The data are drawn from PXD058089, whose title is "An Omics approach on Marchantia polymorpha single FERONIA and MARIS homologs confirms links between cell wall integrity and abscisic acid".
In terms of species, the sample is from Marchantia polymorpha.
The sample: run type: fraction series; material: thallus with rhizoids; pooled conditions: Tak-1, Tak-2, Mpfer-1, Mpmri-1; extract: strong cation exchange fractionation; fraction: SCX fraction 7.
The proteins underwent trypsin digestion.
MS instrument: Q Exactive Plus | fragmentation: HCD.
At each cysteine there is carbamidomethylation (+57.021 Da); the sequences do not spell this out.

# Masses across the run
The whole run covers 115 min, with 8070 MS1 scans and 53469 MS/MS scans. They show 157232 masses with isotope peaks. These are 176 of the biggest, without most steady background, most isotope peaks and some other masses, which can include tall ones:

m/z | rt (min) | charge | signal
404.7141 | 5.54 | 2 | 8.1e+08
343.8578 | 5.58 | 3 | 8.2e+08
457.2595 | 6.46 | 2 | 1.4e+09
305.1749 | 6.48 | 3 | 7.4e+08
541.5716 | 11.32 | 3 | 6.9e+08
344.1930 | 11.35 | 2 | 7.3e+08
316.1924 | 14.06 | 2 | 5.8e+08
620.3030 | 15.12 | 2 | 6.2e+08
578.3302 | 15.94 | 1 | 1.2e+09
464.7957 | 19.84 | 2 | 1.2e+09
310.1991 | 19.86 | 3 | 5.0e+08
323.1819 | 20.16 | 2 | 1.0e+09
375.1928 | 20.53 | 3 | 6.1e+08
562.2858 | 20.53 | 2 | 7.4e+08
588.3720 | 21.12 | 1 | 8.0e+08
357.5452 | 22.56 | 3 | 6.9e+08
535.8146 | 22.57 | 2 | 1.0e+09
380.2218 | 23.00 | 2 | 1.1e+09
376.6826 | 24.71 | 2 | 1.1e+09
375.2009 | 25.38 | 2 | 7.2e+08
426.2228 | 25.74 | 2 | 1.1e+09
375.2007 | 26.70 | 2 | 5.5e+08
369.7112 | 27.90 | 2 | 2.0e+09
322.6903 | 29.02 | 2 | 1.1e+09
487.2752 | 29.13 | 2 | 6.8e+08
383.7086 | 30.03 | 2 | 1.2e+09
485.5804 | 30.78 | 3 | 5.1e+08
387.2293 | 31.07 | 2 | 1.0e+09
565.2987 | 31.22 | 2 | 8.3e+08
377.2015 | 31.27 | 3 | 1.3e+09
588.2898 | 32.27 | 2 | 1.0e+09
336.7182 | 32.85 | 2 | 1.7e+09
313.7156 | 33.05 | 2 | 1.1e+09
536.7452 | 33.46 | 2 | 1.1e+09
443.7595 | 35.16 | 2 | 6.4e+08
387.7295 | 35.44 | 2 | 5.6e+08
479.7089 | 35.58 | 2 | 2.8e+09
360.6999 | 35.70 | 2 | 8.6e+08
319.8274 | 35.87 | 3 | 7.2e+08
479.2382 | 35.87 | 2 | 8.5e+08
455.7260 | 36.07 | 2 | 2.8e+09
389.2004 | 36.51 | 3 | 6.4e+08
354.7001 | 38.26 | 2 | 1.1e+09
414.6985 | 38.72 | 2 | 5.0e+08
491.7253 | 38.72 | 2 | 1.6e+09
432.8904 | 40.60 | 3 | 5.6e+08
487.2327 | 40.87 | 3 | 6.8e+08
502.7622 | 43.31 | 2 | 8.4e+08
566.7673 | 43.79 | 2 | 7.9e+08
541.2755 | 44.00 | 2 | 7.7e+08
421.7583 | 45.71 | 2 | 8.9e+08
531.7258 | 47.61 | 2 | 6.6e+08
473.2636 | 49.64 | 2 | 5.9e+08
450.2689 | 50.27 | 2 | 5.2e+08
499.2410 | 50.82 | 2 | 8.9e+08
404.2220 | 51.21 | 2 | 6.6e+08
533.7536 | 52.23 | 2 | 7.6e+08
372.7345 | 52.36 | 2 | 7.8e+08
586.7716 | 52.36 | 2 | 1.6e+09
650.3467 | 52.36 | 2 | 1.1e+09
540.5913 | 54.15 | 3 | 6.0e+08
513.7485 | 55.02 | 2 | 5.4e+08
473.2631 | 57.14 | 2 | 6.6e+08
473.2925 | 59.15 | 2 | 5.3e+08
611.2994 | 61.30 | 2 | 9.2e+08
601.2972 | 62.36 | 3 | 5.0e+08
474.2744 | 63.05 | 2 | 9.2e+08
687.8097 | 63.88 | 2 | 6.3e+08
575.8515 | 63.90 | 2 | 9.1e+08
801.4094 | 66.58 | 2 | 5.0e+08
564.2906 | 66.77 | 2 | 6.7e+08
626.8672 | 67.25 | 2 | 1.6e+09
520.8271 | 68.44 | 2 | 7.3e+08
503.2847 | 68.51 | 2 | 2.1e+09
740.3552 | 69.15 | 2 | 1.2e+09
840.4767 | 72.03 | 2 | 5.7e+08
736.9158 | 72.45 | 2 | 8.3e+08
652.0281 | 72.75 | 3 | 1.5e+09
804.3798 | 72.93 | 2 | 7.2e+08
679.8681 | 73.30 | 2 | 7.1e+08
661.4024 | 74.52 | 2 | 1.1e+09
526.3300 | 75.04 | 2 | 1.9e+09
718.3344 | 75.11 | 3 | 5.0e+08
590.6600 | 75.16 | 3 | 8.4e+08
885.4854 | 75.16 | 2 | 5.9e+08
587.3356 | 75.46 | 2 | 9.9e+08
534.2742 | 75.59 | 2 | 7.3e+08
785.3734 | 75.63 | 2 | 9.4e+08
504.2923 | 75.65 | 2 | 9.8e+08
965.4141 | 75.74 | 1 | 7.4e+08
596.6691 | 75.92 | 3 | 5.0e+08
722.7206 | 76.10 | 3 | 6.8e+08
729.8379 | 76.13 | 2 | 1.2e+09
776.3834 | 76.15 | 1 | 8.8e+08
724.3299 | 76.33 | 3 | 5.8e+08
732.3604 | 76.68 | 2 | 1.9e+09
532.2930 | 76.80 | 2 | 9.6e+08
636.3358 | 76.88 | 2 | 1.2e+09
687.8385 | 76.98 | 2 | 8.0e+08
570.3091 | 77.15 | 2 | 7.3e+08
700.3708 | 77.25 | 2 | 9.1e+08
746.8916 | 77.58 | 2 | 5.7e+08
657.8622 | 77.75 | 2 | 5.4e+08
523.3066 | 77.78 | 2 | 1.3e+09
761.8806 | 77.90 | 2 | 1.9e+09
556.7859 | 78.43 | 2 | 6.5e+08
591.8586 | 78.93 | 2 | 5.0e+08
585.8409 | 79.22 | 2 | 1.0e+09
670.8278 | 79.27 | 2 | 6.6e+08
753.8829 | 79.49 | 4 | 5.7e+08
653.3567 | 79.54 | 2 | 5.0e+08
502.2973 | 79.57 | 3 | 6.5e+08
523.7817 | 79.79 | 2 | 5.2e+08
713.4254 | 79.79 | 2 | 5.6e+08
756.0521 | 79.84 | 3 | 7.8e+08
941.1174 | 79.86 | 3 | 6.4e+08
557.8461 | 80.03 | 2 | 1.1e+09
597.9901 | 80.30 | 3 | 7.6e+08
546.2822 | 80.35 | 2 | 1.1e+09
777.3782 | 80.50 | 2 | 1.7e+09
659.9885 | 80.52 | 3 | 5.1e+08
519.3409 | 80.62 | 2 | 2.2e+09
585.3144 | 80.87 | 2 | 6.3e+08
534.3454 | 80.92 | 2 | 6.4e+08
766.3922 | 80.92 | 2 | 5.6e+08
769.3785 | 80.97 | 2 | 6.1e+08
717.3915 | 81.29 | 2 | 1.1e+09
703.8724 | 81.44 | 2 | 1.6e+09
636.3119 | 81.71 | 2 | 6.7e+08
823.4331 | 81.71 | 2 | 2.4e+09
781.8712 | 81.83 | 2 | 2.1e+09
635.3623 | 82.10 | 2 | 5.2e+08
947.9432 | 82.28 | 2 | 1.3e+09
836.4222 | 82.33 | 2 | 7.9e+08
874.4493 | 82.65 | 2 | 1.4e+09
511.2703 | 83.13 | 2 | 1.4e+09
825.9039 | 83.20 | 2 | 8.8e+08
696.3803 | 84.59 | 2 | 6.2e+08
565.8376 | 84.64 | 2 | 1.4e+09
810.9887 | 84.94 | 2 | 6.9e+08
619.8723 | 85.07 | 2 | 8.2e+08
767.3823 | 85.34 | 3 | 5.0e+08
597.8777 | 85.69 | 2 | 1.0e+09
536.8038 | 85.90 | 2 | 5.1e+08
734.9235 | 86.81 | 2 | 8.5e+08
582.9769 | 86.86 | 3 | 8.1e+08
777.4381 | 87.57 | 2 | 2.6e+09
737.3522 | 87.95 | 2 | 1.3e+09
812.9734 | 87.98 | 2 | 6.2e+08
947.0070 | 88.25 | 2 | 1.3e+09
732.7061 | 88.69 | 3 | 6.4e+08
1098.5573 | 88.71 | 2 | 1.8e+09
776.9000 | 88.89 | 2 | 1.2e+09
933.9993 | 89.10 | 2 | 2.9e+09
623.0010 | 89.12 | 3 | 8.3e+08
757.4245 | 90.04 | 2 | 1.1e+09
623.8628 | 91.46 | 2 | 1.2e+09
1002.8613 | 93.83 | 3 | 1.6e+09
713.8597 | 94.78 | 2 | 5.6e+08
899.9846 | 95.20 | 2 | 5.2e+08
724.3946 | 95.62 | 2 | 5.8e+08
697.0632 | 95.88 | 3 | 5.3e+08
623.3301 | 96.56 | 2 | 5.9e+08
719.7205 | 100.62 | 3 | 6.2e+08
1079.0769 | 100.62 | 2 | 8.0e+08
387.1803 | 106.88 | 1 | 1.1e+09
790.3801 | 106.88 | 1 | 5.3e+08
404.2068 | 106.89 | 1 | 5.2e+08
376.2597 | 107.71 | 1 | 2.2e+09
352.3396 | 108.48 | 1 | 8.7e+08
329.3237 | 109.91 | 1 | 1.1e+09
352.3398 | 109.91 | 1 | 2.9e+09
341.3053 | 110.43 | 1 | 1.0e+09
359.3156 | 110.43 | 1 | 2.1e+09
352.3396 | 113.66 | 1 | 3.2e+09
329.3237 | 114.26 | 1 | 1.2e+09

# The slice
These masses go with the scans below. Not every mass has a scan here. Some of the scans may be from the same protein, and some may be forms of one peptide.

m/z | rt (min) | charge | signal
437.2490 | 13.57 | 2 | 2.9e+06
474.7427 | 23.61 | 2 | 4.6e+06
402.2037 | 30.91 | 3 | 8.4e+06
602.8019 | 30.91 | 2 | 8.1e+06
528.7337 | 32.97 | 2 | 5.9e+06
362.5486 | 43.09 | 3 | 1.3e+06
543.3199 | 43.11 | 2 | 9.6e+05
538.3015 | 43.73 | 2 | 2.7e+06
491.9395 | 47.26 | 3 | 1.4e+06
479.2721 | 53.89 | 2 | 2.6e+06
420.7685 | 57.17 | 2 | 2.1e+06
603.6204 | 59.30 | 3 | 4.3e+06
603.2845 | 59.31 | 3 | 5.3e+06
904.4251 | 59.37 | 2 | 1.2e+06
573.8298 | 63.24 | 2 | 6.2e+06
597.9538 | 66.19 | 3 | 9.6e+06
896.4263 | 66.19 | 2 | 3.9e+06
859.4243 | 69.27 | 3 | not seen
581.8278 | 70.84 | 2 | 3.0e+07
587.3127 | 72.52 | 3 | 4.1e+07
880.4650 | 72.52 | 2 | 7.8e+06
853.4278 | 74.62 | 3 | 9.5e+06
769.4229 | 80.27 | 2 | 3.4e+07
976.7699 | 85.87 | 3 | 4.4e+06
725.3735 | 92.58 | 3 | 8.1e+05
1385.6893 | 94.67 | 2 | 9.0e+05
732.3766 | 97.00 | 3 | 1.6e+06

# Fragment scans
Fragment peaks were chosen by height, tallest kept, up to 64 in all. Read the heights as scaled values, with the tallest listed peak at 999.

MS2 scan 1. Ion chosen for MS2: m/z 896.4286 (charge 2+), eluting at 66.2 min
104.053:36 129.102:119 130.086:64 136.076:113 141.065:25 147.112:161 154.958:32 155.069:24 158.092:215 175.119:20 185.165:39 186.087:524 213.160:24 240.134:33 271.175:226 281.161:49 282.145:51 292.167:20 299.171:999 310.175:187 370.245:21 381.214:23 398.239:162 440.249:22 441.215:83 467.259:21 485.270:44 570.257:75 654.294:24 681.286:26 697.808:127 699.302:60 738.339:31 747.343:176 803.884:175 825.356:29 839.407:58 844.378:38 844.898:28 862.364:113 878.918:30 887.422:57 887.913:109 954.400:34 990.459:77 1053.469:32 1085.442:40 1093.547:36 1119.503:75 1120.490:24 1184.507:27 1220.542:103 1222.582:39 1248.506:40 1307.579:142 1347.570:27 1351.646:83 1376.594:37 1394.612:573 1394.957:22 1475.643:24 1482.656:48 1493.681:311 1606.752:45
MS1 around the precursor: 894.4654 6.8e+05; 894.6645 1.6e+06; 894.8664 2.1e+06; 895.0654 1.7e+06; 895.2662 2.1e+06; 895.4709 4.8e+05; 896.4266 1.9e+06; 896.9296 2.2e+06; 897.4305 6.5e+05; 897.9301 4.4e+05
Peaks accounted for:
147.112  y1
310.175  y2
441.215  y3
570.257  y4
699.302  y5
862.364  y6
990.459  y7
1119.503  y8
1220.542  y9
1307.579  y10
654.294  y10++
1394.612  y11
697.808  y11++
1493.681  y12
747.343  y12++
1606.752  y13
803.884  y13++
839.407  y14++
186.087  b2
299.171  b3
398.239  b4
485.270  b5
1093.547  b10
1222.582  b11
1351.646  b12
129.102  y1-H2O
130.086  y1-NH3
292.167  y2-H2O
681.286  y5-H2O
1376.594  y11-H2O
738.339  y12-H2O++
281.161  b3-H2O
282.145  b3-NH3
381.214  b4-NH3
467.259  b5-H2O
158.092  a2
271.175  a3
370.245  a4
887.422  prec-H2O++
887.913  prec-NH3++
185.165  internal LV-CO
213.160  internal LV
104.053  Imm-M
136.076  Imm-Y
Proposed sequence: NALVSSTEKYEEMYK (confidence 99%)
From: acetate--CoA ligase (AXG93_1793s1250, A0A176WHU6)

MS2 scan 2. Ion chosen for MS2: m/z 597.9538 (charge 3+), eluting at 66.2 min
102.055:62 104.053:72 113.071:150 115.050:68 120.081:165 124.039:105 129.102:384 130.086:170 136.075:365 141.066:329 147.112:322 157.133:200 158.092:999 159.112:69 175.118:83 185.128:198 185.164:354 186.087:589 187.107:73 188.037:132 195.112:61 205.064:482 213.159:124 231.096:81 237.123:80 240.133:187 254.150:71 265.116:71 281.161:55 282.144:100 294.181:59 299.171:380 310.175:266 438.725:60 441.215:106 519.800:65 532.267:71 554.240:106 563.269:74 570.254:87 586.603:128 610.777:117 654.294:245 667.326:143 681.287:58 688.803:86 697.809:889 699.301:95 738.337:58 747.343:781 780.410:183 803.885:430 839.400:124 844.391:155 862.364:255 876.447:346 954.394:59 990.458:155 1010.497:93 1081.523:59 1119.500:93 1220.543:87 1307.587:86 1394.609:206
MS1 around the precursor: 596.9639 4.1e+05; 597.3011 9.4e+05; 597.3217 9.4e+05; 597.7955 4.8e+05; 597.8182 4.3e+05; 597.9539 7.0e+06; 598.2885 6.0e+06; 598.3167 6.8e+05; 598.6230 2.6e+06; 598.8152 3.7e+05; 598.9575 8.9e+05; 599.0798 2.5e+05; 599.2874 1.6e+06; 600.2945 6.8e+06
The same neutral mass as scan 1, at another charge and at about the same time. The peaks in common include scan 1's y9, y10, y10++, y11, y11++, y12++, y13++ and y14++.
Peaks accounted for:
147.112  y1
310.175  y2
441.215  y3
570.254  y4
699.301  y5
862.364  y6
990.458  y7
1119.500  y8
1220.543  y9
610.777  y9++
1307.587  y10
654.294  y10++
1394.609  y11
697.809  y11++
747.343  y12++
803.885  y13++
839.400  y14++
186.087  b2
299.171  b3
129.102  y1-H2O
130.086  y1-NH3
681.287  y5-H2O
688.803  y11-H2O++
738.337  y12-H2O++
281.161  b3-H2O
282.144  b3-NH3
158.092  a2
157.133  internal AL-CO
159.112  internal VS-CO
185.128  internal AL
185.164  internal LV-CO
187.107  internal VS
213.159  internal LV
231.096  internal TE
102.055  Imm-E
104.053  Imm-M
136.075  Imm-Y
Proposed sequence: NALVSSTEKYEEMYK (confidence 99%)
From: acetate--CoA ligase (AXG93_1793s1250, A0A176WHU6)

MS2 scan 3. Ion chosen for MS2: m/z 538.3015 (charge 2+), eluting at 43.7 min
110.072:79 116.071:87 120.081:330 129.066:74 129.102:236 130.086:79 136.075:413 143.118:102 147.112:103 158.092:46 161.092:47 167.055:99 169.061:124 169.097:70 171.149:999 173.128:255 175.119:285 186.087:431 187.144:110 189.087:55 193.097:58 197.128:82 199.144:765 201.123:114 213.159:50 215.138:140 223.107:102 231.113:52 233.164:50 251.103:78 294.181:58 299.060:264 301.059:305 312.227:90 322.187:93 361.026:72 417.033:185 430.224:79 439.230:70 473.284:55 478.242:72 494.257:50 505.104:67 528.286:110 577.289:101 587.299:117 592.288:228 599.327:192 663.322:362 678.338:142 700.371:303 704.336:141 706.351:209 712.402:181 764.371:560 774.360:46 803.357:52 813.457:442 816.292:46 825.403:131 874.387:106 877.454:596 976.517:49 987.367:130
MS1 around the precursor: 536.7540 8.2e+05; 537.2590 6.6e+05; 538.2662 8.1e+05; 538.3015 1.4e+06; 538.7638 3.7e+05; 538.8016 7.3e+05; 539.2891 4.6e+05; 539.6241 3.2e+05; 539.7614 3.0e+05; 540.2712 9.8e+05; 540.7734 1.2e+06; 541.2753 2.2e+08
Peaks accounted for:
175.119  y1
478.242  y4
592.288  y5
663.322  y6
764.371  y7
877.454  y8
439.230  y8++
976.517  y9
199.144  b2
312.227  b3
158.092  y1-NH3
528.286  y5-CH4SO
599.327  y6-CH4SO
700.371  y7-CH4SO
813.457  y8-CH4SO
430.224  y8-H2O++
171.149  a2
Proposed sequence: VVLTANGVM(+15.99)R (confidence 99%)
From: acetate--CoA ligase (AXG93_1793s1250, A0A176WHU6)

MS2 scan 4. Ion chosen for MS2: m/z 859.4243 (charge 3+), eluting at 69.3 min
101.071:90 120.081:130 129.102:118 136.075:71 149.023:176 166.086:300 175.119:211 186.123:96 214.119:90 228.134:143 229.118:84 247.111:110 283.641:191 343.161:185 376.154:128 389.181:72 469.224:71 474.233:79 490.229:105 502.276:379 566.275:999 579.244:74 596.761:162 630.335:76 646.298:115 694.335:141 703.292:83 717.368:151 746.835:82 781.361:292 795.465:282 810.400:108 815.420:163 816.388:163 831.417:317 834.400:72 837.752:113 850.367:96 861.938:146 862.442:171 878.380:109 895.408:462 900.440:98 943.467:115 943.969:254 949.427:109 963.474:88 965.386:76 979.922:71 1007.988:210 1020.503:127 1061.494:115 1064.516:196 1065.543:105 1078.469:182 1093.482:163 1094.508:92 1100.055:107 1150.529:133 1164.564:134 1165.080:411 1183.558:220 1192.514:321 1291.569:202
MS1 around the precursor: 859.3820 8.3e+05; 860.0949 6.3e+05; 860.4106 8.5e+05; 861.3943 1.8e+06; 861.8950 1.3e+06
Peaks accounted for:
175.119  y1
815.420  y7
943.467  y8
861.938  y15++
1007.988  y17++
1064.516  y18++
1100.055  y19++
1164.564  y20++
247.111  b2
376.154  b3
949.427  b8
816.388  b14++
101.071  Imm-Q
136.075  Imm-Y
862.442  y15++ M+1
Proposed sequence: VM(+15.99)EALEYPRPVQDSQPEITEAR isolated at M+2 (confidence 90%)
From: RNase III domain-containing protein (Mp_1g04540, A0AAF6ALH3)

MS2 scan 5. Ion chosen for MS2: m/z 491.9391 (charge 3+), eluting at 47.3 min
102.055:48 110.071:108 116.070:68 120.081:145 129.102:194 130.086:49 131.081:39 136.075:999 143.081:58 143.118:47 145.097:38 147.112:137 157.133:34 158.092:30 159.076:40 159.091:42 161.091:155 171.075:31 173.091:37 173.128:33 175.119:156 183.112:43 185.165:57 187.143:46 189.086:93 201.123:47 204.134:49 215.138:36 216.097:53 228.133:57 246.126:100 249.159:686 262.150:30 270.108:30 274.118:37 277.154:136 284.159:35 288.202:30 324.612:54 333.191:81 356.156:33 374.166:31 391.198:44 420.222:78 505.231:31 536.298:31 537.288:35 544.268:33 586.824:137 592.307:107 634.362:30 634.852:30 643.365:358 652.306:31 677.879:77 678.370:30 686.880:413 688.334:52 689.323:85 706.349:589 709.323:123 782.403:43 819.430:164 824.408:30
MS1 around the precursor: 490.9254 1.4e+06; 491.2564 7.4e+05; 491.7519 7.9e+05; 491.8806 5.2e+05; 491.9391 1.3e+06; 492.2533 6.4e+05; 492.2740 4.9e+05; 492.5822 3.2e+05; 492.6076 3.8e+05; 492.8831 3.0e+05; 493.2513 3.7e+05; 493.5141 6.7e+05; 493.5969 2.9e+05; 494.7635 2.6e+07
Peaks accounted for: none made
Proposed sequence: none found

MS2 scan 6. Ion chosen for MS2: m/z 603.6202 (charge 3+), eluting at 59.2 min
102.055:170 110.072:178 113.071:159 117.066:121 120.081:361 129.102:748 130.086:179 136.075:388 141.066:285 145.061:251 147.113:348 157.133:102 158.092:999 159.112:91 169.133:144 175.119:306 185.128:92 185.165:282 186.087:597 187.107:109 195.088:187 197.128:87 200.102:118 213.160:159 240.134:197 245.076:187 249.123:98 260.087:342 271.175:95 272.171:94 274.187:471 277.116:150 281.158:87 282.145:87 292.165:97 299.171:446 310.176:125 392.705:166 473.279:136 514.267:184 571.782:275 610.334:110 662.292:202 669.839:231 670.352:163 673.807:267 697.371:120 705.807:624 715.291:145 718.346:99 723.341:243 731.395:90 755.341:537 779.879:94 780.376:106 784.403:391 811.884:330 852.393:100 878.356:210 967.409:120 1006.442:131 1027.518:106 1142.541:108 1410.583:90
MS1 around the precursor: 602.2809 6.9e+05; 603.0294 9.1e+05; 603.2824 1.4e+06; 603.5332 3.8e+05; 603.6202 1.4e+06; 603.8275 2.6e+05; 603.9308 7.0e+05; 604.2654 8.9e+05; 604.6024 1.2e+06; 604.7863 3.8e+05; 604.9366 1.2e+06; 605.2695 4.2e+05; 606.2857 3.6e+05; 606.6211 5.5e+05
Peaks accounted for:
147.113  y1
310.176  y2
715.291  y5
878.356  y6
662.292  y10++
705.807  y11++
755.341  y12++
811.884  y13++
186.087  b2
299.171  b3
129.102  y1-H2O
130.086  y1-NH3
292.165  y2-H2O
673.807  y11-CH4SO++
723.341  y12-CH4SO++
779.879  y13-CH4SO++
281.158  b3-H2O
282.145  b3-NH3
158.092  a2
271.175  a3
102.055  Imm-E
136.075  Imm-Y
780.376  y13-CH4SO++ M+1
Proposed sequence: NALVSSTEKYEEM(+15.99)YK isolated at M+1 (confidence 99%)
From: acetate--CoA ligase (AXG93_1793s1250, A0A176WHU6)

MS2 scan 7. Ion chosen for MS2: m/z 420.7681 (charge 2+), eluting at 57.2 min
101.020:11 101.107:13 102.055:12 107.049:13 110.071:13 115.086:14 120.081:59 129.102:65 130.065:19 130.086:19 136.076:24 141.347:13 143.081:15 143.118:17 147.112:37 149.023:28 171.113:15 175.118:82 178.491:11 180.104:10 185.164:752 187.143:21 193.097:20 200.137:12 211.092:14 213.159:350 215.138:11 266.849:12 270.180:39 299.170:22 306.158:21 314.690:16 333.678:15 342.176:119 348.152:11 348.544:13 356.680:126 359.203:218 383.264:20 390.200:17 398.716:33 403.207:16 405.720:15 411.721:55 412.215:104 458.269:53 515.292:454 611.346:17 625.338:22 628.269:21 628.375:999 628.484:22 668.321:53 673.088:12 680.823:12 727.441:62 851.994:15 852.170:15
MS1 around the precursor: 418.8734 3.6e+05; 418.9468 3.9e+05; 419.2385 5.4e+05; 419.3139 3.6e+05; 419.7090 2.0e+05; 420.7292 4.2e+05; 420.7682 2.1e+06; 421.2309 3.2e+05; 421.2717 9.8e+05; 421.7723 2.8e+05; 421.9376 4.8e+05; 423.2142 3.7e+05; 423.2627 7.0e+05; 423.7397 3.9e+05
Peaks accounted for:
175.118  y1
359.203  y3
458.269  y4
515.292  y5
628.375  y6
314.690  y6++
727.441  y7
213.159  b2
383.264  b4
342.176  y3-NH3
611.346  y6-NH3
185.164  a2
143.118  internal LG-CO
171.113  internal LG
270.180  internal VLG
Proposed sequence: LVLGVPSR (confidence 99%)
From: LAA1-like C-terminal TPR repeats domain-containing protein (Mp_4g20870, A0AAF6BC48)

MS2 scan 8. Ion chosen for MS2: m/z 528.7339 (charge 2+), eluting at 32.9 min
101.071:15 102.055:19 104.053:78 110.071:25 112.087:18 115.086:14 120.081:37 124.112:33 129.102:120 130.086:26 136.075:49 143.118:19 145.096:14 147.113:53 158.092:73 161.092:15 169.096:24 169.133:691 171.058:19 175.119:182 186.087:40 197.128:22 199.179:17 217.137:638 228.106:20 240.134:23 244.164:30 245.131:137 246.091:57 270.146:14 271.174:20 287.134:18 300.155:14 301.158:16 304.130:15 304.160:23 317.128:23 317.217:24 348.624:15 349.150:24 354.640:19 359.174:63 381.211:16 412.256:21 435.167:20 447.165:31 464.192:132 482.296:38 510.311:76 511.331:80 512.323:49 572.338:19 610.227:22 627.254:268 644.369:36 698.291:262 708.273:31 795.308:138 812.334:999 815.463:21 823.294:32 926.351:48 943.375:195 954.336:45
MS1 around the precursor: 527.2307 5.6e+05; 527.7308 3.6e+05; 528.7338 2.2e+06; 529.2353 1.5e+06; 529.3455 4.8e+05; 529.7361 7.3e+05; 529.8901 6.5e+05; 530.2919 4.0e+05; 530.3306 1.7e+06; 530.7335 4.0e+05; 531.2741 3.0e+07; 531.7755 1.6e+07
Peaks accounted for:
175.119  y1
304.160  y2
464.192  y3
627.254  y4
698.291  y5
812.334  y6
943.375  y7
245.131  b2
359.174  b3
158.092  y1-NH3
287.134  y2-NH3
447.165  y3-NH3
610.227  y4-NH3
795.308  y6-NH3
926.351  y7-NH3
217.137  a2
186.087  internal NA
246.091  internal MN
317.128  internal MNA
349.150  internal NAY
102.055  Imm-E
104.053  Imm-M
112.087  Imm-R-NH3
136.075  Imm-Y
Proposed sequence: LMNAYCER (confidence 99%)
From: Small ubiquitin-related modifier (AXG93_4324s1380, A0A176W1D5)

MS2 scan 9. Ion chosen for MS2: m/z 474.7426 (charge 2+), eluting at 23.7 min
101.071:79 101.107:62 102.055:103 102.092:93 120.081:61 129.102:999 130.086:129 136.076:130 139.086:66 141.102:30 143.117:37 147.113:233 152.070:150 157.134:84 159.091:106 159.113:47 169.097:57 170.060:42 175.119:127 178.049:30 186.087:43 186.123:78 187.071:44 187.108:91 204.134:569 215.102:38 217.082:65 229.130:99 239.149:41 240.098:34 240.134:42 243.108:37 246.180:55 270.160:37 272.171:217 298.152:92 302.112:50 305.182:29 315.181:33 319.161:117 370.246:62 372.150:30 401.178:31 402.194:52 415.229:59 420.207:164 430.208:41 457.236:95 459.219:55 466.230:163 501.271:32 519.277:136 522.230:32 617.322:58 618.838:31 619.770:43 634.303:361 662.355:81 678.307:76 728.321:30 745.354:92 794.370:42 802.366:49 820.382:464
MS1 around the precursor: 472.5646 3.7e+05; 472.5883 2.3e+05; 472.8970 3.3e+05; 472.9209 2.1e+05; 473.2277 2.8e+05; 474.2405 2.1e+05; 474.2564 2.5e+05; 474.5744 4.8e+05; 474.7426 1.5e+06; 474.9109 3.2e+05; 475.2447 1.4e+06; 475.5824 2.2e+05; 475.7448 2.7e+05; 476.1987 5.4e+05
Peaks accounted for:
147.113  y1
204.134  y2
319.161  y3
420.207  y4
519.277  y5
634.303  y6
820.382  y7
315.181  b2
430.208  b3
745.354  b6
802.366  b7
129.102  y1-H2O
130.086  y1-NH3
186.123  y2-H2O
187.108  y2-NH3
402.194  y4-H2O
501.271  y5-H2O
298.152  b2-NH3
728.321  b6-NH3
101.107  a1
466.230  prec-NH3++
215.102  internal DV
217.082  internal TD
302.112  internal WD
159.091  Imm-W
Proposed sequence: KWDVTDGK (confidence 99%)
From: acetate--CoA ligase (AXG93_1793s1250, A0A176WHU6)

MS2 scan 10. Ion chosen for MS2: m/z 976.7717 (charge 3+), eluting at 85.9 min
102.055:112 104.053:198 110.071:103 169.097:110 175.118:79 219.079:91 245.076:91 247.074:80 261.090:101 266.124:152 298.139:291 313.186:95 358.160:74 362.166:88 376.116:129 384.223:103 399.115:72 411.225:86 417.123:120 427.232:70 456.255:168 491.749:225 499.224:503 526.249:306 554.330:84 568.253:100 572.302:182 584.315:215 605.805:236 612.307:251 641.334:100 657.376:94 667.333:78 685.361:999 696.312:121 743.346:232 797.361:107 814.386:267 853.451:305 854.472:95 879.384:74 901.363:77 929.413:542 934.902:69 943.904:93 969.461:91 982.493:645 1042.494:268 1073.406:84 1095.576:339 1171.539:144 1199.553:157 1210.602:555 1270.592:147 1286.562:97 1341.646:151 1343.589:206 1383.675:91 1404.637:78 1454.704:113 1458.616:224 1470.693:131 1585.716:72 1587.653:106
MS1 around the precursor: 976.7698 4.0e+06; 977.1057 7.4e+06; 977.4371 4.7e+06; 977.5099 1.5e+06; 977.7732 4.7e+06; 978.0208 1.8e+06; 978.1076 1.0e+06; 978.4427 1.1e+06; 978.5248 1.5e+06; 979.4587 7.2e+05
Peaks accounted for:
362.166  y4
499.224  y5
612.307  y6
743.346  y7
814.386  y8
929.413  y9
1042.494  y10
1171.539  y11
1286.562  y12
1343.589  y13
1458.616  y14
1587.653  y15
456.255  b4
584.315  b5
685.361  b6
853.451  b8
427.232  b8++
982.493  b9
491.749  b9++
1095.576  b10
1210.602  b11
605.805  b11++
1341.646  b12
1470.693  b13
1585.716  b14
879.384  b16++
943.904  b17++
797.361  y8-NH3
934.902  b17-H2O++
169.097  internal PA
219.079  internal DM-CO
245.076  internal ED
247.074  internal DM
261.090  internal ME
266.124  internal HQ
298.139  internal PAE
358.160  internal ELD
376.116  internal DME
411.225  internal PAEL
417.123  internal EDGD
526.249  internal PAELD
102.055  Imm-E
104.053  Imm-M
110.071  Imm-H
Proposed sequence: LRADQTPAELDMEDGDEIDAMLHQTGG (confidence 99%)
From: Small ubiquitin-related modifier (AXG93_4324s1380, A0A176W1D5)

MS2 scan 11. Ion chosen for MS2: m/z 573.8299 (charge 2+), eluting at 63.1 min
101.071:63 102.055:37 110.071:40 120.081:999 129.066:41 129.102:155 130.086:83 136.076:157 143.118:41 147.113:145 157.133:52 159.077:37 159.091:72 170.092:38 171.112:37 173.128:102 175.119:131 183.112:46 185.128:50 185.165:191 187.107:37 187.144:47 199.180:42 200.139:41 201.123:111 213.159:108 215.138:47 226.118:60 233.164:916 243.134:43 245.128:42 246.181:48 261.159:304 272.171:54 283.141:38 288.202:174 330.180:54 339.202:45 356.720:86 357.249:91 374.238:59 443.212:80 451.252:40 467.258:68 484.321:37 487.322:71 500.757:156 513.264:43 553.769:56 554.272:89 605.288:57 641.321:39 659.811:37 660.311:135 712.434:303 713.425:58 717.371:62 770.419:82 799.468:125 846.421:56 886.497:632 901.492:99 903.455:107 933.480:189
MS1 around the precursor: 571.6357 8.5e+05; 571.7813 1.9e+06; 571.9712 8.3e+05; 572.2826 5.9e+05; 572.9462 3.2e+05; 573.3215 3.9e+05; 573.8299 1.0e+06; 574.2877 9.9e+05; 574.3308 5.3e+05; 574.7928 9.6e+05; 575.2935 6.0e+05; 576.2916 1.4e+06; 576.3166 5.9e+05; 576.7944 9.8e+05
Peaks accounted for:
147.113  y1
246.181  y2
374.238  y3
487.322  y4
712.434  y6
356.720  y6++
799.468  y7
886.497  y8
261.159  b2
129.102  y1-H2O
130.086  y1-NH3
330.180  b3-H2O
233.164  a2
173.128  internal LS-CO
183.112  internal LS-H2O
201.123  internal LS
226.118  internal PQ
339.202  internal PQL
467.258  internal PQLQ
101.071  Imm-Q
120.081  Imm-F
Proposed sequence: FLSSPQLQVK (confidence 99%)
From: RNase III domain-containing protein (Mp_1g04540, A0AAF6ALH3)

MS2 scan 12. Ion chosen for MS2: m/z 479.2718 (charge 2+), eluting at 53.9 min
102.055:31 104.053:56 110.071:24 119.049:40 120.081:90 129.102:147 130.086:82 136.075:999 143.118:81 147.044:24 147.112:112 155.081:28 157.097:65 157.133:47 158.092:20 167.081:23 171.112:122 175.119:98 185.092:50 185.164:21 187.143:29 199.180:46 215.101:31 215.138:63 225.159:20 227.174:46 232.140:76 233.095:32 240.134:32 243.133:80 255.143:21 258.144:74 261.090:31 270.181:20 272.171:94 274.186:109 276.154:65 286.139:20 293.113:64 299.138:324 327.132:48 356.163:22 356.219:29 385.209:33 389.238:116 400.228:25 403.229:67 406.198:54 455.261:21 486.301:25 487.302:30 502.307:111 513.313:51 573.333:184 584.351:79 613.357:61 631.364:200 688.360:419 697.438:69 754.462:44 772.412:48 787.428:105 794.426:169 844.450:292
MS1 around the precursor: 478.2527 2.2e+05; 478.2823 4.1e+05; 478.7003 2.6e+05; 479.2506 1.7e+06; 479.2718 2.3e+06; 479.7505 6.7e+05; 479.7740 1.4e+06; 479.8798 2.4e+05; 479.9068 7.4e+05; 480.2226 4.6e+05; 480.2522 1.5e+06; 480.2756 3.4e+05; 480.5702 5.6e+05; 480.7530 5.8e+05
Peaks accounted for:
175.119  y1
274.186  y2
403.229  y3
573.333  y5
688.360  y6
787.428  y7
844.450  y8
171.112  b2
270.181  b3
385.209  b4
158.092  y1-NH3
143.118  a2
286.139  internal VDA
102.055  Imm-E
Proposed sequence: LGVDAVEVR (confidence 99%)
From: glutaminase (AXG93_1617s1070, A0A176W7M0)

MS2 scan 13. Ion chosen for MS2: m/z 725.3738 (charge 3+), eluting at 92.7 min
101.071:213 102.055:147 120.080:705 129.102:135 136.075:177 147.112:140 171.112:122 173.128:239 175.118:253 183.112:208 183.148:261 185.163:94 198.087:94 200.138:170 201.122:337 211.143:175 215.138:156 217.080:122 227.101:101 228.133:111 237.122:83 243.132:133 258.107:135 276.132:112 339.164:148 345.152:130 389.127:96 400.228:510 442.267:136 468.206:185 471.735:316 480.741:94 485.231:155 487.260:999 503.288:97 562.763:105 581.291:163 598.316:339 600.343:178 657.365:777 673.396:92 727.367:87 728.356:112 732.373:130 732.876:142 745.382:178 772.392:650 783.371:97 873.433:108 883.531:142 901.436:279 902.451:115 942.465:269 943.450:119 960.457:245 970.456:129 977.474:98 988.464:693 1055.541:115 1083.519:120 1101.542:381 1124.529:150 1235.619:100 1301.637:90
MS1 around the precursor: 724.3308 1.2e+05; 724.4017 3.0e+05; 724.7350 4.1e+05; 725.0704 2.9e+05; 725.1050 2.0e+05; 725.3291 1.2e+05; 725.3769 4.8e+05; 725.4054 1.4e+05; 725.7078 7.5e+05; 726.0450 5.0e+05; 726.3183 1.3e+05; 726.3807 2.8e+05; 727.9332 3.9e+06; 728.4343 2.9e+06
Peaks accounted for:
175.118  y1
400.228  y4
487.260  y5
600.343  y6
657.365  y7
772.392  y8
901.436  y9
988.464  y10
1101.542  y11
228.133  b2
485.231  b4
598.316  b5
745.382  b6
873.433  b7
970.456  y10-H2O
339.164  b3-NH3
468.206  b4-NH3
581.291  b5-NH3
727.367  b6-H2O
728.356  b6-NH3
942.465  b8-H2O
943.450  b8-NH3
1055.541  b9-H2O
101.071  a1
200.138  a2
171.112  internal GI
173.128  internal SI-CO
183.112  internal SI-H2O
201.122  internal SI
215.138  internal EI-CO
217.080  internal SE
243.132  internal EI
258.107  internal QE
276.132  internal FQ
389.127  internal SEDG
102.055  Imm-E
120.080  Imm-F
Proposed sequence: QVQEIFQSILSEDGISPAGR (confidence 99%)
From: LAA1-like C-terminal TPR repeats domain-containing protein (Mp_4g20870, A0AAF6BC48)

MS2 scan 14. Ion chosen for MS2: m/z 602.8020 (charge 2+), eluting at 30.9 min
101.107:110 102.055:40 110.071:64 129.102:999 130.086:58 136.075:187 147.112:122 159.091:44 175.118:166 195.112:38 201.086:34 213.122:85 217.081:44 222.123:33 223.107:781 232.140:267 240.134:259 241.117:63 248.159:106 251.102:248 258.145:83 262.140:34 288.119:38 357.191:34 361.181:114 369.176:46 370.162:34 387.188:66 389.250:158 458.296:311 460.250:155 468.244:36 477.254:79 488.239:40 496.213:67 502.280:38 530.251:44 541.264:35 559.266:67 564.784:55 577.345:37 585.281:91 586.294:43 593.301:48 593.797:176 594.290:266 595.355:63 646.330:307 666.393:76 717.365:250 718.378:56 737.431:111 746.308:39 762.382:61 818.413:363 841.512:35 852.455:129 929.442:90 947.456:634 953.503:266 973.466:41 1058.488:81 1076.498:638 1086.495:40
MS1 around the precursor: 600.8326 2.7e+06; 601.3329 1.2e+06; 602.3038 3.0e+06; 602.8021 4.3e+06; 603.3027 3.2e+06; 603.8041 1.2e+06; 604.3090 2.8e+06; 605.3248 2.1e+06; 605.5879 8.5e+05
Peaks accounted for:
175.118  y1
232.140  y2
361.181  y3
460.250  y4
646.330  y5
717.365  y6
818.413  y7
947.456  y8
1076.498  y9
258.145  b2
387.188  b3
488.239  b4
559.266  b5
973.466  b8
929.442  y8-H2O
1058.488  y9-H2O
240.134  b2-H2O
241.117  b2-NH3
369.176  b3-H2O
370.162  b3-NH3
541.264  b5-H2O
101.107  a1
593.797  prec-H2O++
594.290  prec-NH3++
357.191  internal AWV
102.055  Imm-E
159.091  Imm-W
Proposed sequence: KEETAWVEGR (confidence 99%)
From: acetate--CoA ligase (AXG93_1793s1250, A0A176WHU6)

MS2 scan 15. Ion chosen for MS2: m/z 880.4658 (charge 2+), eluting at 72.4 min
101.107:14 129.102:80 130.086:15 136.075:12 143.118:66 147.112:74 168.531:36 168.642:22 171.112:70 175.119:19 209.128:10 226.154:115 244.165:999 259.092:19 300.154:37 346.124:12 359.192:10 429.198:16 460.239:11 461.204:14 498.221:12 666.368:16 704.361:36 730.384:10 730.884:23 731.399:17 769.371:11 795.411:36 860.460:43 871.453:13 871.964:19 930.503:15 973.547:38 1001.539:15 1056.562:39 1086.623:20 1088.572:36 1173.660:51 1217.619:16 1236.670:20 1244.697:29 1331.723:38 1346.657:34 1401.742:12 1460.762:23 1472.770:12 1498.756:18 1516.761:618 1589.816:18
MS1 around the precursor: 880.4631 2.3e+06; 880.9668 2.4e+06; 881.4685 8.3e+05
Peaks accounted for:
147.112  y1
244.165  y2
359.192  y3
460.239  y4
704.361  y6
860.460  y7
973.547  y8
1086.623  y9
1173.660  y10
1244.697  y11
1331.723  y12
666.368  y12++
1460.762  y13
730.884  y13++
1589.816  y14
795.411  y14++
171.112  b2
300.154  b3
429.198  b4
1056.562  b10
1401.742  b13
1516.761  b14
129.102  y1-H2O
130.086  y1-NH3
226.154  y2-H2O
498.221  b5-H2O
769.371  b8-H2O
1498.756  b14-H2O
143.118  a2
871.453  prec-H2O++
259.092  internal EE
346.124  internal EES
461.204  internal PFTD
101.107  Imm-K
Proposed sequence: AVEESASLIRPFTDPK (confidence 99%)
From: glutaminase (AXG93_1617s1070, A0A176W7M0)

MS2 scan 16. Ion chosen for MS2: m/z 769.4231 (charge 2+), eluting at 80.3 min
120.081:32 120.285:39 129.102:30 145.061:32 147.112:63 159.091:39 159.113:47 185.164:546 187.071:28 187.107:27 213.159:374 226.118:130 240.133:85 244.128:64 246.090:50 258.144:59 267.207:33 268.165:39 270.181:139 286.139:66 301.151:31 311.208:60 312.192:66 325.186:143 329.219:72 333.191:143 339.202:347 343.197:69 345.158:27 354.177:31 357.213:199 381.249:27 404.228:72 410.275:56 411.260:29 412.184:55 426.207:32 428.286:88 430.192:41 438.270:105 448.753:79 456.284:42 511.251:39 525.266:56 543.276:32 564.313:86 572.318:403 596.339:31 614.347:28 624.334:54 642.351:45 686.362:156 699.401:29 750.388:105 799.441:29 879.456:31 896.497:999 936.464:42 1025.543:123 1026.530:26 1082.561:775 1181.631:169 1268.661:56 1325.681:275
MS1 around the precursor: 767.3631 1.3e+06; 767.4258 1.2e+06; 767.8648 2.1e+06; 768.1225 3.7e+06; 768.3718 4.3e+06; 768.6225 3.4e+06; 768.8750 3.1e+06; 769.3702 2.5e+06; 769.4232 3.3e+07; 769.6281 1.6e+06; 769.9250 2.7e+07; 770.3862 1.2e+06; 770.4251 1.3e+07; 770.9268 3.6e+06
Peaks accounted for:
147.112  y1
333.191  y2
404.228  y3
572.318  y5
686.362  y6
799.441  y7
896.497  y8
448.753  y8++
1025.543  y9
1082.561  y10
1181.631  y11
1268.661  y12
1325.681  y13
213.159  b2
270.181  b3
357.213  b4
456.284  b5
642.351  b7
129.102  y1-H2O
339.202  b4-H2O
438.270  b5-H2O
624.334  b7-H2O
185.164  a2
329.219  a4
428.286  a5
614.347  a7
145.061  internal GS
159.113  internal SV-CO
187.071  internal GE
187.107  internal SV
226.118  internal GSV-H2O
240.133  internal PAA
244.128  internal GSV
258.144  internal LGS
286.139  internal VGE
301.151  internal GSVG
325.186  internal PIN
354.177  internal NPAA
564.313  internal PINPAA
159.091  Imm-W
Proposed sequence: VLGSVGEPINPAAWK (confidence 99%)
From: acetate--CoA ligase (AXG93_1793s1250, A0A176WHU6)

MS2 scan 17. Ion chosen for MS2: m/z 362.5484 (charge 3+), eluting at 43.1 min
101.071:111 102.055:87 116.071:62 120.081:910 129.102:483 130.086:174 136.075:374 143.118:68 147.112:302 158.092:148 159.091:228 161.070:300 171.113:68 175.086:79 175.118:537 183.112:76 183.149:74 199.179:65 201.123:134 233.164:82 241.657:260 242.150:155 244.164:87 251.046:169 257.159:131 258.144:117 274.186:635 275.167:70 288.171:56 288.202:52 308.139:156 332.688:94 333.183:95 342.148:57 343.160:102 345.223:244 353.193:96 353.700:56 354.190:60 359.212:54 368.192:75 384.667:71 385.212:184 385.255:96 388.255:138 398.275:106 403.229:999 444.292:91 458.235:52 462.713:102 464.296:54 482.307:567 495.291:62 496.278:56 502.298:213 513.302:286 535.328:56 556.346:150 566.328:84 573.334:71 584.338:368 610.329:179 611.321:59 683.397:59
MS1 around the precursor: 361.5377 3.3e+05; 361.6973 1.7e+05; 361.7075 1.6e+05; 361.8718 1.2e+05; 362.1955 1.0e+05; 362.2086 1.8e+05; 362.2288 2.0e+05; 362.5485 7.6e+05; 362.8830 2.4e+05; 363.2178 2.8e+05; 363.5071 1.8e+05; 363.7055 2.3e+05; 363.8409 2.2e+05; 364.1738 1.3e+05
Relative to scan 12, the neutral mass is about 128.09 Da heavier. Shared peaks include that scan's y1, y2, y3 and y5. Moved by the same mass: scan 12's b3 to 398.275 (b4 here), b4 to 513.302 (b5 here).
Peaks accounted for:
175.118  y1
274.186  y2
403.229  y3
502.298  y4
573.334  y5
398.275  b4
513.302  b5
584.338  b6
158.092  y1-NH3
495.291  b5-H2O
496.278  b5-NH3
566.328  b6-H2O
556.346  a6
343.160  internal GVDA
102.055  Imm-E
Proposed sequence: KLGVDAVEVR (confidence 99%)
From: glutaminase (AXG93_1617s1070, A0A176W7M0)

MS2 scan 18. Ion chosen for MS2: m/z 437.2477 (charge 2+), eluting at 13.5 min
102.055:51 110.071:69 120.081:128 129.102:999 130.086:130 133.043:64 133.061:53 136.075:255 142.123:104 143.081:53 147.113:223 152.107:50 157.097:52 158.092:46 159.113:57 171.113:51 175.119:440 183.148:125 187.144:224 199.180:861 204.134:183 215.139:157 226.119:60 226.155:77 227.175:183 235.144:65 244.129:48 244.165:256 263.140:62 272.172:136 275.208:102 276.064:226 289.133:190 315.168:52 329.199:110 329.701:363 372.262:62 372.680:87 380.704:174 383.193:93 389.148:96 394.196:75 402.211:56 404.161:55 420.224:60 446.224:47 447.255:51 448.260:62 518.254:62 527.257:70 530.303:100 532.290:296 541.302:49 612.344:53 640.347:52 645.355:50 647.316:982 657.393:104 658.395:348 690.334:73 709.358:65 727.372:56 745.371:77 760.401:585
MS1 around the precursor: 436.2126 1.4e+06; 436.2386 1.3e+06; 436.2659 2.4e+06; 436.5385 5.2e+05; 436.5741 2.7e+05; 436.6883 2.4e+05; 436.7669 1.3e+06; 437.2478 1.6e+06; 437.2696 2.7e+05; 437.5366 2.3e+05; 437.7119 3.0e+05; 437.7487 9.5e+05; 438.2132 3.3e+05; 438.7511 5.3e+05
Peaks accounted for:
147.113  y1
244.165  y2
372.262  y3
532.290  y4
647.316  y5
760.401  y6
380.704  y6++
227.175  b2
129.102  y1-H2O
130.086  y1-NH3
226.155  y2-H2O
199.180  a2
389.148  internal LDC
404.161  internal DCK
133.043  Imm-C(cam)
Proposed sequence: ILDCKPK (confidence 99%)
From: acetate--CoA ligase (AXG93_1793s1250, A0A176WHU6)

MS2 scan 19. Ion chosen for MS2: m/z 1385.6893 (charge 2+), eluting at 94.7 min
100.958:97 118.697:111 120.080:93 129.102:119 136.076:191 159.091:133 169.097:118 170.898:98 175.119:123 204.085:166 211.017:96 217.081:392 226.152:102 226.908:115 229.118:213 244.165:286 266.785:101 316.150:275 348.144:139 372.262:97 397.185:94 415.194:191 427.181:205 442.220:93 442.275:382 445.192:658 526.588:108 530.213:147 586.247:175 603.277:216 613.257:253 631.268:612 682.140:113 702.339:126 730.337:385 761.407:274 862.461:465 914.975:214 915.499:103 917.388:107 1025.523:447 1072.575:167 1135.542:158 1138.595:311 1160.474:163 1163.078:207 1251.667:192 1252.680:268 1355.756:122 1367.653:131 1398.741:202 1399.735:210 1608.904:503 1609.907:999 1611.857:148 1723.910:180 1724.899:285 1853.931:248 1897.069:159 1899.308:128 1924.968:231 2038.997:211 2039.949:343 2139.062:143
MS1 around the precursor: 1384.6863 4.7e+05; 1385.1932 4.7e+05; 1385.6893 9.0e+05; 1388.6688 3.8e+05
Peaks accounted for:
244.165  y2
372.262  y3
761.407  y8
862.461  y9
1025.523  y10
1138.595  y11
1398.741  y13
1608.904  y15
1723.910  y16
2038.997  y19
217.081  b2
316.150  b3
445.192  b4
631.268  b5
730.337  b6
1160.474  b10
129.102  y1-H2O
226.152  y2-H2O
427.181  b4-H2O
613.257  b5-H2O
603.277  a5
702.339  a6
229.118  internal EV
397.185  internal VEW-H2O
415.194  internal VEW
120.080  Imm-F
136.076  Imm-Y
159.091  Imm-W
1399.735  y13 M+1
1609.907  y15 M+1
1724.899  y16 M+1
Proposed sequence: SEVEWVDAEDPLFLLYTSGSTGKPK isolated at M+2 (confidence 99%)
From: acetate--CoA ligase (AXG93_1793s1250, A0A176WHU6)

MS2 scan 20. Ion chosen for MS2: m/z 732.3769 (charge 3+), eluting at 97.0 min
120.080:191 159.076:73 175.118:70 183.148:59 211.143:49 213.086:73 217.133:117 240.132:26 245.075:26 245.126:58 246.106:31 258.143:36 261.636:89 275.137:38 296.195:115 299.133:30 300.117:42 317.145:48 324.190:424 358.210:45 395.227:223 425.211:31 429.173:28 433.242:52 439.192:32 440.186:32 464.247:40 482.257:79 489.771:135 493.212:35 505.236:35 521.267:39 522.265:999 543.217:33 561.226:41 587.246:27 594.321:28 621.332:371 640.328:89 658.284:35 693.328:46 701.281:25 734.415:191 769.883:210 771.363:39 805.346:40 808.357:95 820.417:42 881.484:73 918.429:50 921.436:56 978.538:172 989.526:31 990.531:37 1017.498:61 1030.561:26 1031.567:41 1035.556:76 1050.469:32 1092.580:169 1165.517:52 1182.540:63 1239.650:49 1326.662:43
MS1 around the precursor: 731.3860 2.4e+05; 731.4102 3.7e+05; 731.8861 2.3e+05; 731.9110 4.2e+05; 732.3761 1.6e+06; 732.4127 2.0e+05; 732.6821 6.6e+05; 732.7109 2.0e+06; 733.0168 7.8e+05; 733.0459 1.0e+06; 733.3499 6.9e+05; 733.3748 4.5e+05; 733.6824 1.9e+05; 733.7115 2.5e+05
Peaks accounted for: none made
Proposed sequence: no peptide assigned

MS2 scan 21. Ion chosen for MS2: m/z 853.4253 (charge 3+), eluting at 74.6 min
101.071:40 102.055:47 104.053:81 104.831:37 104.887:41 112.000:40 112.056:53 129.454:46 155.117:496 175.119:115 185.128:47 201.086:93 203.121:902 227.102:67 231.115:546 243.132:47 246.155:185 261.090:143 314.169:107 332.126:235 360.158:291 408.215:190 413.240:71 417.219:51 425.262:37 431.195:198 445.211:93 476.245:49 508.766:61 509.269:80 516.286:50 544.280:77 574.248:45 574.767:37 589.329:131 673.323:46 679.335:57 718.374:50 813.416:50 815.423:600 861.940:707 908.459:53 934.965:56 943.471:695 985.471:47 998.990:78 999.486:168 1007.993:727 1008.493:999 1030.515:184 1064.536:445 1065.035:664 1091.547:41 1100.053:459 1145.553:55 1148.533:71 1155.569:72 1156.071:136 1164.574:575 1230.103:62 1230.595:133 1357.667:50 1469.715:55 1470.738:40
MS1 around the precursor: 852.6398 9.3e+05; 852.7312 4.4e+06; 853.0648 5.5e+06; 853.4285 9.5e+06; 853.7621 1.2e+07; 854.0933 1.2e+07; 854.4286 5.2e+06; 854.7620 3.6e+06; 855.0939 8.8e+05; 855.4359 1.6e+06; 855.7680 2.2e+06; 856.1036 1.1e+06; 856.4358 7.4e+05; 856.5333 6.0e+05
Peaks accounted for:
175.119  y1
246.155  y2
476.245  y4
589.329  y5
718.374  y6
815.423  y7
408.215  y7++
1030.515  y9
1469.715  y13
813.416  y14++
861.940  y15++
1007.993  y17++
1064.536  y18++
1100.053  y19++
1164.574  y20++
1230.103  y21++
231.115  b2
360.158  b3
431.195  b4
544.280  b5
673.323  b6
985.471  b17++
934.965  y16-NH3++
998.990  y17-H2O++
999.486  y17-NH3++
1091.547  y19-NH3++
1155.569  y20-H2O++
1156.071  y20-NH3++
1148.533  b20-NH3++
203.121  a2
516.286  a5
185.128  internal AL
201.086  internal EA
227.102  internal PE
243.132  internal LE
261.090  internal ME
314.169  internal EAL
332.126  internal MEA
445.211  internal MEAL
101.071  Imm-Q
102.055  Imm-E
104.053  Imm-M
1008.493  y17++ M+1
1065.035  y18++ M+1
1230.595  y21++ M+1
Proposed sequence: VMEALEYPRPVQDSQPEITEAR (confidence 99%)
From: RNase III domain-containing protein (Mp_1g04540, A0AAF6ALH3)

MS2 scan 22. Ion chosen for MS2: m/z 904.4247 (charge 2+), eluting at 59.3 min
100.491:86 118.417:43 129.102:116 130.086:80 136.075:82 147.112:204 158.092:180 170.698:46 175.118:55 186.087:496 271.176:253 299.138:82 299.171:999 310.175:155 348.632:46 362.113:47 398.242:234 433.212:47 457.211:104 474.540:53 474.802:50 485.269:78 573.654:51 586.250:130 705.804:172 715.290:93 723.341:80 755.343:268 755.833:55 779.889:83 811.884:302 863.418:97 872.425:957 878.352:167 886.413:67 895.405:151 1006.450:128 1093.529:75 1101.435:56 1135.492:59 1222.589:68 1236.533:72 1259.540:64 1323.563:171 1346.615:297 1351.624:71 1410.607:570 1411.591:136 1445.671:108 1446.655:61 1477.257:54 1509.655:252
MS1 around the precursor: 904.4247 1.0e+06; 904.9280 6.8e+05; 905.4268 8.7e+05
Relative to scan 1, this peptide measures about 15.99 Da heavier. Shared peaks include that scan's b2, b3, b4, b5, b11, b12, y1 and y2. Shifted by that mass: that scan's y3 to 457.211, y4 to 586.250, y5 to 715.290, y6 to 878.352, y7 to 1006.450.
Peaks accounted for:
147.112  y1
310.175  y2
457.211  y3
586.250  y4
715.290  y5
878.352  y6
1006.450  y7
1135.492  y8
1236.533  y9
1323.563  y10
1410.607  y11
705.804  y11++
1509.655  y12
755.343  y12++
811.884  y13++
186.087  b2
299.171  b3
398.242  b4
485.269  b5
1222.589  b11
1351.624  b12
129.102  y1-H2O
130.086  y1-NH3
1445.671  y12-CH4SO
723.341  y12-CH4SO++
158.092  a2
271.176  a3
872.425  prec-CH4SO++
895.405  prec-H2O++
136.075  Imm-Y
Proposed sequence: NALVSSTEKYEEM(+15.99)YK (confidence 99%)
From: acetate--CoA ligase (AXG93_1793s1250, A0A176WHU6)

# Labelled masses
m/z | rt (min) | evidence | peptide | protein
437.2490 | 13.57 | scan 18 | ILDCKPK | acetate--CoA ligase (A0A176WHU6)
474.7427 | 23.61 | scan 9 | KWDVTDGK | acetate--CoA ligase (A0A176WHU6)
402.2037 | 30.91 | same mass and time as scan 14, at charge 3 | KEETAWVEGR | acetate--CoA ligase (A0A176WHU6)
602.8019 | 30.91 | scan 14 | KEETAWVEGR | acetate--CoA ligase (A0A176WHU6)
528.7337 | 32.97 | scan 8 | LMNAYCER | Small ubiquitin-related modifier (A0A176W1D5)
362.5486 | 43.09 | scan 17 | KLGVDAVEVR | glutaminase (A0A176W7M0)
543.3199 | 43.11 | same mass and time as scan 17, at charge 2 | KLGVDAVEVR | glutaminase (A0A176W7M0)
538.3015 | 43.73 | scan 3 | VVLTANGVM(+15.99)R | acetate--CoA ligase (A0A176WHU6)
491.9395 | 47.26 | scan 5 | unlabelled | -
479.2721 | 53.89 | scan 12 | LGVDAVEVR | glutaminase (A0A176W7M0)
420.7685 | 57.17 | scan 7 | LVLGVPSR | LAA1-like C-terminal TPR repeats domain-containing protein (A0AAF6BC48)
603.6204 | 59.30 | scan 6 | NALVSSTEKYEEM(+15.99)YK isolated at M+1 | acetate--CoA ligase (A0A176WHU6)
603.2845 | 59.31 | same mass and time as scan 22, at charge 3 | NALVSSTEKYEEM(+15.99)YK | acetate--CoA ligase (A0A176WHU6)
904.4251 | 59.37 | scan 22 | NALVSSTEKYEEM(+15.99)YK | acetate--CoA ligase (A0A176WHU6)
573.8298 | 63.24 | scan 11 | FLSSPQLQVK | RNase III domain-containing protein (A0AAF6ALH3)
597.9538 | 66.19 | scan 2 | NALVSSTEKYEEMYK | acetate--CoA ligase (A0A176WHU6)
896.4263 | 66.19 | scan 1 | NALVSSTEKYEEMYK | acetate--CoA ligase (A0A176WHU6)
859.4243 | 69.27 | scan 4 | VM(+15.99)EALEYPRPVQDSQPEITEAR isolated at M+2 | RNase III domain-containing protein (A0AAF6ALH3)
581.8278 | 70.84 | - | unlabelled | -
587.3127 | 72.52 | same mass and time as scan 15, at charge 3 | AVEESASLIRPFTDPK | glutaminase (A0A176W7M0)
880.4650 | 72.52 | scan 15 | AVEESASLIRPFTDPK | glutaminase (A0A176W7M0)
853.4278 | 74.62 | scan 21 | VMEALEYPRPVQDSQPEITEAR | RNase III domain-containing protein (A0AAF6ALH3)
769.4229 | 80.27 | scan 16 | VLGSVGEPINPAAWK | acetate--CoA ligase (A0A176WHU6)
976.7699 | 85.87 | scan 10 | LRADQTPAELDMEDGDEIDAMLHQTGG | Small ubiquitin-related modifier (A0A176W1D5)
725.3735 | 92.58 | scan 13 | QVQEIFQSILSEDGISPAGR | LAA1-like C-terminal TPR repeats domain-containing protein (A0AAF6BC48)
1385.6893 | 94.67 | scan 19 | SEVEWVDAEDPLFLLYTSGSTGKPK isolated at M+2 | acetate--CoA ligase (A0A176WHU6)
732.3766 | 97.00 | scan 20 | unlabelled | -

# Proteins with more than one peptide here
- Scans 1, 2, 3, 6, 9, 14, 16, 18, 19 and 22: 7 peptides of acetate--CoA ligase (AXG93_1793s1250, A0A176WHU6). These scans cover residues 191-205, 227-234, 358-374, 413-422, 437-461 and 571-585 of its 836 residues.
- Scans 4, 11 and 21: 2 peptides of RNase III domain-containing protein (Mp_1g04540, A0AAF6ALH3). These scans cover residues 116-125 and 381-402 of its 546 residues.
- Scans 7 and 13: 2 peptides of LAA1-like C-terminal TPR repeats domain-containing protein (Mp_4g20870, A0AAF6BC48). These scans cover residues 500-507 and 825-844 of its 2295 residues.
- Scans 8 and 10: 2 peptides of Small ubiquitin-related modifier (AXG93_4324s1380, A0A176W1D5). These scans cover residues 54-61 and 78-104 of its 108 residues.
- Scans 12, 15 and 17: 3 peptides of glutaminase (AXG93_1617s1070, A0A176W7M0). These scans cover residues 21-30 and 227-242 of its 256 residues.